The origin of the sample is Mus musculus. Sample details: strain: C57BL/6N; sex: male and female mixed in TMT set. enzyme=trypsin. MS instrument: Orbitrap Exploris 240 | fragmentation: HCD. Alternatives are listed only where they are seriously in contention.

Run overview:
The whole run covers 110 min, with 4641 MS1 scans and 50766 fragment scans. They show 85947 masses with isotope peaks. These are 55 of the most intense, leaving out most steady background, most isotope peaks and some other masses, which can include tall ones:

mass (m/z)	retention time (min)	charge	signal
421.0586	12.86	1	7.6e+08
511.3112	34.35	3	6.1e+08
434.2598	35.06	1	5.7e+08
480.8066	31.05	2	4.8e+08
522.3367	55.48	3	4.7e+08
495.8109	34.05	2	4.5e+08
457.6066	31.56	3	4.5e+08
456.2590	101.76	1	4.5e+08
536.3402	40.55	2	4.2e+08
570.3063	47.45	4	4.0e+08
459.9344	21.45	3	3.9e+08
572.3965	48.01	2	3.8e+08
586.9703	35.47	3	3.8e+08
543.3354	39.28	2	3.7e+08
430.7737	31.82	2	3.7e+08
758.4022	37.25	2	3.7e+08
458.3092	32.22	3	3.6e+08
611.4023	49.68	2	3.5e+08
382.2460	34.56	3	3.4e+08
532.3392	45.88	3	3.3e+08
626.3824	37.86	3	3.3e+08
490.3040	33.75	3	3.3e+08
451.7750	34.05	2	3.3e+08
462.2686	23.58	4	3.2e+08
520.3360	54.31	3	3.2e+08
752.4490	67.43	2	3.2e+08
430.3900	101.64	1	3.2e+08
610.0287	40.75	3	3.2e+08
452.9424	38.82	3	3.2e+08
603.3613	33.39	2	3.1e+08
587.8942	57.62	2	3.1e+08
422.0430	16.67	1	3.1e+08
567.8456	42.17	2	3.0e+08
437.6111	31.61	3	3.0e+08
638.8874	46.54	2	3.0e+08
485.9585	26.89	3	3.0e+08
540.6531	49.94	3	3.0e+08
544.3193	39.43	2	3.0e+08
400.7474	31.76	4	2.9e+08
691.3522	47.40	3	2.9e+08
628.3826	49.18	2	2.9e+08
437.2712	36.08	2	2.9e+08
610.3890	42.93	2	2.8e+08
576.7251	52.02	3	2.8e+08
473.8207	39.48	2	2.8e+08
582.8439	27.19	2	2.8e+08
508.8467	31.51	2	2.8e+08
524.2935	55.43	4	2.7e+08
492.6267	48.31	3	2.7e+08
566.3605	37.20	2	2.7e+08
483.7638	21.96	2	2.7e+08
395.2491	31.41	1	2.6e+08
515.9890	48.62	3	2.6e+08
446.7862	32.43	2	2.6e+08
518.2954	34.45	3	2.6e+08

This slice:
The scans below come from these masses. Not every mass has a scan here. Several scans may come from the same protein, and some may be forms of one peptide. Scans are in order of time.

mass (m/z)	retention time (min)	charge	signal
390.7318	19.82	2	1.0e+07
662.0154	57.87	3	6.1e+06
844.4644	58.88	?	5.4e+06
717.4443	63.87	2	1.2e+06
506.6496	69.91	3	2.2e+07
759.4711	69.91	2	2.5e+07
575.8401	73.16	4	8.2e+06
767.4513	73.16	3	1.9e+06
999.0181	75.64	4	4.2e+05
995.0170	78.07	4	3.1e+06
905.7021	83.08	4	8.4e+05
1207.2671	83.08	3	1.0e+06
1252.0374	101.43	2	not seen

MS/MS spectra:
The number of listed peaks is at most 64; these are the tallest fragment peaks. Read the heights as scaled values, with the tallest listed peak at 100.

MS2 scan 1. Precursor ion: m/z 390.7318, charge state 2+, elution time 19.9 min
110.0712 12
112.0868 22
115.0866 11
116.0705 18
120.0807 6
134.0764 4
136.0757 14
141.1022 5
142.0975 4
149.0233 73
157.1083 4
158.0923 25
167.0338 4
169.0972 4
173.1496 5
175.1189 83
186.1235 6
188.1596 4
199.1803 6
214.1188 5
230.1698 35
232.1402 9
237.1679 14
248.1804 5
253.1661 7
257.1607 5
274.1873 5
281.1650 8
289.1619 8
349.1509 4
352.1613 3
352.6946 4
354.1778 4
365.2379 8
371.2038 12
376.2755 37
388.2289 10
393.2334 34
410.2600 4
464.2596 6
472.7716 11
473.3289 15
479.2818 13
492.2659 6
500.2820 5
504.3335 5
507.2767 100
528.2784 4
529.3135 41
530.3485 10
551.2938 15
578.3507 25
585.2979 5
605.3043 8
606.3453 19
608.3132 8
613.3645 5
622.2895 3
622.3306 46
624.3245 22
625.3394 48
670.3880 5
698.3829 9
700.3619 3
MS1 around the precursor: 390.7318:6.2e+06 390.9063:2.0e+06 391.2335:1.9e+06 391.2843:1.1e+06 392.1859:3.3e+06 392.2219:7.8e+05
Possible peptides: unassigned

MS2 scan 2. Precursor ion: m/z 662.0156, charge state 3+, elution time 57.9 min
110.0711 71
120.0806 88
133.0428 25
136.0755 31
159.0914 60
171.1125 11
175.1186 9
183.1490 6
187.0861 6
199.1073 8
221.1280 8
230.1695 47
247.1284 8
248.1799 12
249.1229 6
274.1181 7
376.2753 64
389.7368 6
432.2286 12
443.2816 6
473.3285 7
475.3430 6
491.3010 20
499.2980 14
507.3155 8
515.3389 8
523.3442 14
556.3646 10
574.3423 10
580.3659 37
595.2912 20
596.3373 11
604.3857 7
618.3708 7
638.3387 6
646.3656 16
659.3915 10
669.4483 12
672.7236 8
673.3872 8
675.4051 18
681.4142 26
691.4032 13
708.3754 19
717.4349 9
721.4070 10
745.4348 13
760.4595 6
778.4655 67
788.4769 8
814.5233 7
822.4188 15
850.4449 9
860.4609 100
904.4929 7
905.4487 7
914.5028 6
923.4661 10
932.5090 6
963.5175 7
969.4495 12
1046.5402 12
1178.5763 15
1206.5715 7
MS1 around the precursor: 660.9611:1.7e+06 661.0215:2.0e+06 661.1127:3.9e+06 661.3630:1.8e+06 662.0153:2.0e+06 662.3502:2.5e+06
Possible peptides:
1. RTIQFVDWC(+57.02)PTGFK(+229.16), probability 0.99
From: Tubulin alpha-1A chain (Tuba1a, P68369) (or a close relative)
Annotated peaks: 120.0806: imm. F, 133.0428: imm. C(cam), 159.0914: imm. W, 171.1125: internal PT-CO, 199.1073: internal PT, 230.1695: tag ion, 376.2753: y1, 389.7368: y5(2+), 499.2980: b4, 523.3442: y2, 580.3659: y3, 618.3708: a5, 646.3656: b5, 681.4142: y4, 717.4349: a6, 745.4348: b6, 760.4595: y5-H2O, 778.4655: y5, 860.4609: b7, 1046.5402: b8, 1178.5763: a9, 1206.5715: b9

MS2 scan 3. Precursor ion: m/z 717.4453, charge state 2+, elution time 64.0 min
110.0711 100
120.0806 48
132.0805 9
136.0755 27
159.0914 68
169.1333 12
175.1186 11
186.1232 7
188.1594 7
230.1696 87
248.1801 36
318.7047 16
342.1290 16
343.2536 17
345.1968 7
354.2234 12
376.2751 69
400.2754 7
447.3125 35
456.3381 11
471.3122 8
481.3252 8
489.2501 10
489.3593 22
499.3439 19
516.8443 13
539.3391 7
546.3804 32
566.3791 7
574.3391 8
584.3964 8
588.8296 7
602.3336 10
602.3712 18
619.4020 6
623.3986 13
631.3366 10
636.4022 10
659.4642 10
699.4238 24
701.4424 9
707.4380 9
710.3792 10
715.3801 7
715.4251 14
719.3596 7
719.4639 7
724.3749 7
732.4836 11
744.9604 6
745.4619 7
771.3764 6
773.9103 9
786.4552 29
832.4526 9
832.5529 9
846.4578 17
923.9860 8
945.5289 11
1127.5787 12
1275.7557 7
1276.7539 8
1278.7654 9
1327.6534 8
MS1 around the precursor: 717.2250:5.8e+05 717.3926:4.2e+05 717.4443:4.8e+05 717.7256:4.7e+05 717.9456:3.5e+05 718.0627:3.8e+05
Possible peptides:
1. (+229.16)-DSGILMVLK(+229.16), probability 0.99
From: COX assembly mitochondrial protein homolog (Cmc1, Q9CPZ8)
Annotated peaks: 230.1696: tag ion, 345.1968: b1, 376.2751: y1, 489.2501: b3, 489.3593: y2, 574.3391: a4, 602.3336: b4, 715.4251: b5, 719.4639: y4, 832.5529: y5, 846.4578: b6, 945.5289: b7

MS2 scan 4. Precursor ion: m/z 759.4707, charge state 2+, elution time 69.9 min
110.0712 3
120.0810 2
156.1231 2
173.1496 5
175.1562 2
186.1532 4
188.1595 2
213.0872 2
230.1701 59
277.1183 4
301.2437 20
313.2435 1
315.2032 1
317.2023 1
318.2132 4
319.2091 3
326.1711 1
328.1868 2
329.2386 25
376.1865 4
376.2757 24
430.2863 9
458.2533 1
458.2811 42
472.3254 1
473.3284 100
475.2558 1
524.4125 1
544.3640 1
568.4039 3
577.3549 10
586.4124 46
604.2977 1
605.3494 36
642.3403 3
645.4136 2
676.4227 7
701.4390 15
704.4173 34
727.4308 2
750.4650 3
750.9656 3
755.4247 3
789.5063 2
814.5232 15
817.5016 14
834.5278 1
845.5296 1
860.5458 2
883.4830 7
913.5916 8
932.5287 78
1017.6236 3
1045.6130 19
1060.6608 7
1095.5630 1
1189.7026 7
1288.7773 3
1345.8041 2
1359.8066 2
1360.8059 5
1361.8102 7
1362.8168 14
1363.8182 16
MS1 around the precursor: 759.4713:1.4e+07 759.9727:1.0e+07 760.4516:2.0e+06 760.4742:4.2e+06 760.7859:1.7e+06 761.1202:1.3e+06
Possible peptides:
1. (+229.16)-VEFVLDLPK(+229.16), probability 0.99
From: Acyl-coenzyme A synthetase ACSM2, mitochondrial (Acsm2, Q8K0L3)
Annotated peaks: 120.0810: imm. F, 230.1701: tag ion, 277.1183: internal EF, 301.2437: a1, 326.1711: internal DLP, 328.1868: internal VLD, 329.2386: b1, 376.1865: internal EFV, 376.2757: y1, 430.2863: a2, 458.2811: b2, 473.3284: y2, 475.2558: internal FVLD, 568.4039: y3-H2O, 577.3549: a3, 586.4124: y3, 605.3494: b3, 676.4227: a4, 701.4390: y4, 704.4173: b4, 750.4650: precursor-H2O(2+), 750.9656: precursor-H2O(2+)+i, 789.5063: a5, 814.5232: y5, 817.5016: b5, 913.5916: y6, 932.5287: b6, 1017.6236: a7, 1045.6130: b7, 1060.6608: y7, 1189.7026: y8

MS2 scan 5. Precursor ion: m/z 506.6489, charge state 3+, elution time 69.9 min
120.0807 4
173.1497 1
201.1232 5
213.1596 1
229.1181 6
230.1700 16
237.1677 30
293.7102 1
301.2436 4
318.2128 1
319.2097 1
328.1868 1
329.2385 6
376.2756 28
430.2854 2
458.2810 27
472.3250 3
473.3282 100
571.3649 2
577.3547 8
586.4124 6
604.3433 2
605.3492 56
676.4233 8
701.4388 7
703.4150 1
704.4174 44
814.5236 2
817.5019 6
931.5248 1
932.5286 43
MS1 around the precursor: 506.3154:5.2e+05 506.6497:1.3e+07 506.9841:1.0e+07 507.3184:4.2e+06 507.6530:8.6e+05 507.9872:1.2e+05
The same neutral mass as scan 4, at another charge and at about the same time. Recurring here: that scan's b4, b5, b6, y1, y2, y3, y4 and y5.
Possible peptides:
1. (+229.16)-VEFVLDLPK(+229.16), probability 0.99
From: Acyl-coenzyme A synthetase ACSM2, mitochondrial (Acsm2, Q8K0L3)
Annotated peaks: 120.0807: imm. F, 201.1232: internal LD-CO, 213.1596: internal VL, 229.1181: internal LD, 230.1700: tag ion, 237.1677: y2(2+), 293.7102: y3(2+), 301.2436: a1, 328.1868: internal VLD, 329.2385: b1, 376.2756: y1, 430.2854: a2, 458.2810: b2, 473.3282: y2, 577.3547: a3, 586.4124: y3, 605.3492: b3, 676.4233: a4, 701.4388: y4, 704.4174: b4, 814.5236: y5, 817.5019: b5, 932.5286: b6

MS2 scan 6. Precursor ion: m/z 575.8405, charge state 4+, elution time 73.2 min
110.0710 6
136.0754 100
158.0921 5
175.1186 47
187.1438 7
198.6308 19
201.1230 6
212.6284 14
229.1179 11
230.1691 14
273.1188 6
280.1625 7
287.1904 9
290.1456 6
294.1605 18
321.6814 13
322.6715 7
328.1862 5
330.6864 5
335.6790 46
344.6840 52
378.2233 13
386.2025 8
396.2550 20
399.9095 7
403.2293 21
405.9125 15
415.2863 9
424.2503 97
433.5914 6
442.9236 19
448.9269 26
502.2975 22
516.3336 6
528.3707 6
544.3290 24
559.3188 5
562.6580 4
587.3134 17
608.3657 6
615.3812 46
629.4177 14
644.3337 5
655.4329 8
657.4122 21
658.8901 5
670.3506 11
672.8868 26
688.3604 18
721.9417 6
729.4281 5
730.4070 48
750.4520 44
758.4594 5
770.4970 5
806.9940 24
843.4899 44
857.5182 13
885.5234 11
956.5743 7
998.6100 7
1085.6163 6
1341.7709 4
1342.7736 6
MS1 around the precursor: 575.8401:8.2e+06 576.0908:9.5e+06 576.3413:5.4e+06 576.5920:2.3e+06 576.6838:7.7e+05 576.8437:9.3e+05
Possible peptides:
1. (+229.16)-GHYTIGK(+229.16)EIIDLVLDR, probability 0.99
From: Tubulin alpha-1A chain (Tuba1a, P68369) (or a close relative)
Annotated peaks: 110.0710: imm. H, 136.0754: imm. Y, 158.0921: y1-NH3, 175.1186: y1, 201.1230: internal ID-CO, 212.6284: b2(2+), 229.1179: internal ID, 230.1691: tag ion, 273.1188: y2-NH3, 287.1904: b1, 290.1456: y2, 294.1605: b3(2+), 328.1862: internal DLV, 335.6790: b4-H2O(2+), 344.6840: b4(2+), 386.2025: y3-NH3, 396.2550: a2, 403.2293: y3, 405.9125: b7(3+), 415.2863: internal GK(+229.16), 424.2503: b2, 448.9269: b8(3+), 502.2975: y4, 528.3707: internal IGK(+229.16), 544.3290: internal GK(+229.16)E, 559.3188: a3, 562.6580: b11(3+), 587.3134: b3, 608.3657: b7(2+), 615.3812: y5, 629.4177: internal TIGK(+229.16), 657.4122: internal IGK(+229.16)E, 670.3506: b4-H2O, 672.8868: b8(2+), 688.3604: b4, 721.9417: y10(2+), 729.4281: b9(2+), 730.4070: y6, 750.4520: y11(2+), 806.9940: y12(2+), 843.4899: y7, 857.5182: y13(2+), 956.5743: y8, 1085.6163: y9

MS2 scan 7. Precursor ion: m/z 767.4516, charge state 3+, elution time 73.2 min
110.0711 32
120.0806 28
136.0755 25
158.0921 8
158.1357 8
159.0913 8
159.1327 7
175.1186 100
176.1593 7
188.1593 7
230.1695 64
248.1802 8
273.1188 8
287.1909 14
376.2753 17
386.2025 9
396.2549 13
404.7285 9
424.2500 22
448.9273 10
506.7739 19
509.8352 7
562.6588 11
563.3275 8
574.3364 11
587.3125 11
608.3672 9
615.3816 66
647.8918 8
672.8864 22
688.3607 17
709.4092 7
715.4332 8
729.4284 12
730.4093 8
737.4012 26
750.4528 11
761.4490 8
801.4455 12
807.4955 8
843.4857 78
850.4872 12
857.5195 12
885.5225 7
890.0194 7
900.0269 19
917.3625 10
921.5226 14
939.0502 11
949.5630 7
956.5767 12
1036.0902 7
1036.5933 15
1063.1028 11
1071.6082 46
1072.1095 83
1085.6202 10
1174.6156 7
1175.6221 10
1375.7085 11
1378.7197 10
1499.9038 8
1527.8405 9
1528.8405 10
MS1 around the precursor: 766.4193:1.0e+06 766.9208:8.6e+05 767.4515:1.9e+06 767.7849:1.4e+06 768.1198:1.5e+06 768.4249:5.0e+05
Same neutral mass as scan 6, at another charge and at about the same time. Shared peaks include scan 6's y1, y5, y6, y7, y8, y9, y11(2+) and y13(2+).
Possible peptides:
1. (+229.16)-GHYTIGK(+229.16)EIIDLVLDR, probability 0.99
From: Tubulin alpha-1A chain (Tuba1a, P68369) (or a close relative)
Annotated peaks: 110.0711: imm. H, 136.0755: imm. Y, 158.0921: y1-NH3, 175.1186: y1, 230.1695: tag ion, 273.1188: y2-NH3, 287.1909: b1, 386.2025: y3-NH3, 396.2549: a2, 424.2500: b2, 587.3125: b3, 608.3672: b7(2+), 615.3816: y5, 672.8864: b8(2+), 688.3607: b4, 729.4284: b9(2+), 730.4093: y6, 750.4528: y11(2+), 761.4490: precursor-H2O(3+), 801.4455: b5, 843.4857: y7, 857.5195: y13(2+), 900.0269: b12(2+), 939.0502: y14(2+), 949.5630: b13(2+), 956.5767: y8, 1085.6202: y9, 1499.9038: y11

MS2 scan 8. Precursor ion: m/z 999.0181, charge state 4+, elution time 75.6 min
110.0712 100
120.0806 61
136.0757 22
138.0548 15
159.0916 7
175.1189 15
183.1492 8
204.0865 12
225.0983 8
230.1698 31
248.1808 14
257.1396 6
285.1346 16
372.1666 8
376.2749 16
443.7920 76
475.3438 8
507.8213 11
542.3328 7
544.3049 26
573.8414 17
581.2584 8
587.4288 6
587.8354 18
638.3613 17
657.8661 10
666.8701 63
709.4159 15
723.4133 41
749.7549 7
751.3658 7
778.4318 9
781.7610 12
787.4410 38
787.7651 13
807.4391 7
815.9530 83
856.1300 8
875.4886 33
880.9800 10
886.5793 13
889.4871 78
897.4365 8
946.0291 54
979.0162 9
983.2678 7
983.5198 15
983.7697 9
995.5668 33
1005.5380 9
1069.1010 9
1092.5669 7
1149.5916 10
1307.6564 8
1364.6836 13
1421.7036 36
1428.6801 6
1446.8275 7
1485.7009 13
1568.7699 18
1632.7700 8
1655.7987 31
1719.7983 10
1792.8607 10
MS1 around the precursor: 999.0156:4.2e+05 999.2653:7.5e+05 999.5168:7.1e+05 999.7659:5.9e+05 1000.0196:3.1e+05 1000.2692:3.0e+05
Possible peptides:
1. (+229.16)-K(+229.16)LADQC(+57.02)TGLQGFLVFHSFGGGTGSGFTSLLM(+15.99)ER, probability 0.99
From: Tubulin alpha-1A chain (Tuba1a, P68369) (or a close relative)
Annotated peaks: 110.0712: imm. H, 120.0806: imm. F, 175.1189: y1, 225.0983: internal HS, 230.1698: tag ion, 257.1396: internal FH-CO, 285.1346: internal FH, 372.1666: internal FHS, 443.7920: b4(2+), 507.8213: b5(2+), 587.4288: b1, 587.8354: b6(2+), 638.3613: b7(2+), 657.8661: b8-H2O(2+), 666.8701: b8(2+), 723.4133: b9(2+), 778.4318: b10-H2O(2+), 787.4410: b10(2+), 787.7651: b17(3+), 807.4391: b11-NH3(2+), 815.9530: b11(2+), 880.9800: b12-NH3(2+), 886.5793: b4, 889.4871: b12(2+), 946.0291: b13(2+), 995.5668: b14(2+), 1005.5380: y9-CH4SO, 1069.1010: b15(2+), 1092.5669: y10-CH4SO, 1149.5916: y11-CH4SO, 1307.6564: y13-CH4SO, 1364.6836: y14-CH4SO, 1421.7036: y15-CH4SO, 1428.6801: y14, 1485.7009: y15, 1568.7699: y16-CH4SO, 1632.7700: y16, 1655.7987: y17-CH4SO, 1719.7983: y17, 1792.8607: y18-CH4SO

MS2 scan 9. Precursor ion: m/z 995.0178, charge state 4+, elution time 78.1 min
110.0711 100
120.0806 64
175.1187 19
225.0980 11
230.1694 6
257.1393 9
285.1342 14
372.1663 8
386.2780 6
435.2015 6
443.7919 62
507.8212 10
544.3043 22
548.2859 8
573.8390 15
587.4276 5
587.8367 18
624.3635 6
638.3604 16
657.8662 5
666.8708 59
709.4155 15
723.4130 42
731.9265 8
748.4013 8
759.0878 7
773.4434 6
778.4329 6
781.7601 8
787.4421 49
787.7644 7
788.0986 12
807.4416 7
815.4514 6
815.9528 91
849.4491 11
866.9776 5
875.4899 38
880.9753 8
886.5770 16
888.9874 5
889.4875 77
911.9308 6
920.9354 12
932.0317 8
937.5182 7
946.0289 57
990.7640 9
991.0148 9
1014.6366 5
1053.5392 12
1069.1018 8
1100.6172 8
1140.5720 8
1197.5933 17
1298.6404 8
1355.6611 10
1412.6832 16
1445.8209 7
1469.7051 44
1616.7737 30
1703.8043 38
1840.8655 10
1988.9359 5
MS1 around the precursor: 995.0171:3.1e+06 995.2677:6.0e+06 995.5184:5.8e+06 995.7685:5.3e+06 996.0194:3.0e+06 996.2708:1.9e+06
Compared with scan 8, the neutral mass is about 16.00 Da lighter. Shared peaks include that scan's b9(2+), b10(2+), b11(2+), b12(2+), b13(2+), b15(2+), b17(3+) and y1. Shifted by that mass: scan 8's y14 to 1412.6832, y15 to 1469.7051, y16 to 1616.7737, y17 to 1703.8043.
Possible peptides:
1. (+229.16)-K(+229.16)LADQC(+57.02)TGLQGFLVFHSFGGGTGSGFTSLLMER, probability 0.99
From: Tubulin alpha-1A chain (Tuba1a, P68369) (or a close relative)
Annotated peaks: 110.0711: imm. H, 120.0806: imm. F, 175.1187: y1, 225.0980: internal HS, 230.1694: tag ion, 257.1393: internal FH-CO, 285.1342: internal FH, 372.1663: internal FHS, 386.2780: b3(2+), 435.2015: y3, 443.7919: b4(2+), 507.8212: b5(2+), 548.2859: y4, 587.4276: b1, 587.8367: b6(2+), 638.3604: b7(2+), 657.8662: b8-H2O(2+), 666.8708: b8(2+), 723.4130: b9(2+), 748.4013: y6, 778.4329: b10-H2O(2+), 787.4421: b10(2+), 787.7644: b17(3+), 788.0986: b17(3+)+i, 807.4416: b11-NH3(2+), 815.9528: b11(2+), 849.4491: y7, 880.9753: b12-NH3(2+), 886.5770: b4, 889.4875: b12(2+), 911.9308: y18-H2O(2+), 920.9354: y18(2+), 937.5182: b13-NH3(2+), 946.0289: b13(2+), 990.7640: precursor-NH3(4+), 991.0148: precursor-NH3(4+)+i, 1014.6366: b5, 1053.5392: y9, 1069.1018: b15(2+), 1140.5720: y10, 1197.5933: y11, 1298.6404: y12, 1355.6611: y13, 1412.6832: y14, 1445.8209: b9, 1469.7051: y15, 1616.7737: y16, 1703.8043: y17, 1840.8655: y18

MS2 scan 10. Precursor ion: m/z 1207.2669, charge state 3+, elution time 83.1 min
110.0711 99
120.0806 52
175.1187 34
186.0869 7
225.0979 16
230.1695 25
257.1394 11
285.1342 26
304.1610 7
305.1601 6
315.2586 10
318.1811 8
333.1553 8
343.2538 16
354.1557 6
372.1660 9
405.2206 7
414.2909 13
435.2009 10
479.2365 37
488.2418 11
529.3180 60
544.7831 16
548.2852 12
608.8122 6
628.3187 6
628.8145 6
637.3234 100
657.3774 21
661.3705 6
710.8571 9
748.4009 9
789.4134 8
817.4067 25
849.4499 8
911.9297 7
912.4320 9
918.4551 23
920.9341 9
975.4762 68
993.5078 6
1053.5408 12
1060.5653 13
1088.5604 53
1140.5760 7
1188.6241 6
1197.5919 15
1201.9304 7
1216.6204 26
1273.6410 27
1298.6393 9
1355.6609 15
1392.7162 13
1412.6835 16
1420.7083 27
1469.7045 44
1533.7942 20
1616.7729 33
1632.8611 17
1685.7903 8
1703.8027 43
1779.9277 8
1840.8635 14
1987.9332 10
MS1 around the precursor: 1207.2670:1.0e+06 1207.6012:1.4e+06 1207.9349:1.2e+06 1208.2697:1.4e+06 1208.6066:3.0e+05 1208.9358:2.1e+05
Relative to scan 9, the neutral mass is about 357.26 Da lighter. Recurring here: that scan's y12, y13, y14, y15, y16, y17, y18 and y18(2+). Shifted by that mass: scan 9's b4 to 529.3180 (b3 here), b5 to 657.3774 (b4 here), b9 to 1088.5604 (b8 here).
Possible peptides:
1. (+229.16)-LADQC(+57.02)TGLQGFLVFHSFGGGTGSGFTSLLMER, probability 0.99
From: Tubulin alpha-1A chain (Tuba1a, P68369) (or a close relative)
Annotated peaks: 110.0711: imm. H, 120.0806: imm. F, 175.1187: y1, 186.0869: internal QG, 225.0979: internal HS, 230.1695: tag ion, 257.1394: internal FH-CO, 285.1342: internal FH, 304.1610: y2, 315.2586: a1, 318.1811: internal GFL, 333.1553: internal QGF, 343.2538: b1, 354.1557: internal FHS-H2O, 372.1660: internal FHS, 414.2909: b2, 435.2009: y3, 529.3180: b3, 548.2852: y4, 657.3774: b4, 661.3705: y5, 748.4009: y6, 789.4134: a5, 817.4067: b5, 849.4499: y7, 911.9297: y18-H2O(2+), 912.4320: y18-H2O(2+)+i, 918.4551: b6, 920.9341: y18(2+), 975.4762: b7, 993.5078: b16-H2O(2+), 1053.5408: y9, 1060.5653: a8, 1088.5604: b8, 1140.5760: y10, 1188.6241: a9, 1197.5919: y11, 1216.6204: b9, 1273.6410: b10, 1298.6393: y12, 1355.6609: y13, 1392.7162: a11, 1412.6835: y14, 1420.7083: b11, 1469.7045: y15, 1533.7942: b12, 1616.7729: y16, 1632.8611: b13, 1685.7903: y17-H2O, 1703.8027: y17, 1779.9277: b14, 1840.8635: y18, 1987.9332: y19

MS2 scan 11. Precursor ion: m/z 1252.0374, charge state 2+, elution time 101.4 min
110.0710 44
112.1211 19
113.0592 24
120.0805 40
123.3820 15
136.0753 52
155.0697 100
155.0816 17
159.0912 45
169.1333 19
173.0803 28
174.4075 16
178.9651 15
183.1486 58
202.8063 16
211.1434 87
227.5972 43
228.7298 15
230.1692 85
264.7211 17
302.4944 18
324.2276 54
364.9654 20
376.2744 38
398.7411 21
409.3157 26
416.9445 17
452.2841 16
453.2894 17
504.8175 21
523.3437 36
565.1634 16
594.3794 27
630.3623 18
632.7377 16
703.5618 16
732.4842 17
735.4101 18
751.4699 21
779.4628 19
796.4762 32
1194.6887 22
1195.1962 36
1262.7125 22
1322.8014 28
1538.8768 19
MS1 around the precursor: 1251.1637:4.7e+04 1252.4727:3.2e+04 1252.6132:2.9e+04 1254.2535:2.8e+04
Possible peptides: no confident match

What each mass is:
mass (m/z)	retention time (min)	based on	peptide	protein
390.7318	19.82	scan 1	unknown	-
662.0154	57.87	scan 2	RTIQFVDWC(+57.02)PTGFK(+229.16)	Tuba1a (or a close relative)
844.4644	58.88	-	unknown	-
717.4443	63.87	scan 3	(+229.16)-DSGILMVLK(+229.16)	Cmc1
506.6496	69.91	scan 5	(+229.16)-VEFVLDLPK(+229.16)	Acsm2
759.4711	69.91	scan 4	(+229.16)-VEFVLDLPK(+229.16)	Acsm2
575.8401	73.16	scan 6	(+229.16)-GHYTIGK(+229.16)EIIDLVLDR	Tuba1a (or a close relative)
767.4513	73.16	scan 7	(+229.16)-GHYTIGK(+229.16)EIIDLVLDR	Tuba1a (or a close relative)
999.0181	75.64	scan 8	(+229.16)-K(+229.16)LADQC(+57.02)TGLQGFLVFHSFGGGTGSGFTSLLM(+15.99)ER	Tuba1a (or a close relative)
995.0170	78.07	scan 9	(+229.16)-K(+229.16)LADQC(+57.02)TGLQGFLVFHSFGGGTGSGFTSLLMER	Tuba1a (or a close relative)
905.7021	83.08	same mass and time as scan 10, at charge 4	(+229.16)-LADQC(+57.02)TGLQGFLVFHSFGGGTGSGFTSLLMER	Tuba1a (or a close relative)
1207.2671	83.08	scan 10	(+229.16)-LADQC(+57.02)TGLQGFLVFHSFGGGTGSGFTSLLMER	Tuba1a (or a close relative)
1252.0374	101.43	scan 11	unknown	-

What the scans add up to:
- Scans 2, 6, 7, 8, 9 and 10: 4 peptides of Tubulin alpha-1A chain (Tuba1a, P68369). These scans cover residues 106-121, 124-156 and 339-352 of its 451 residues. Each could also come from a close relative.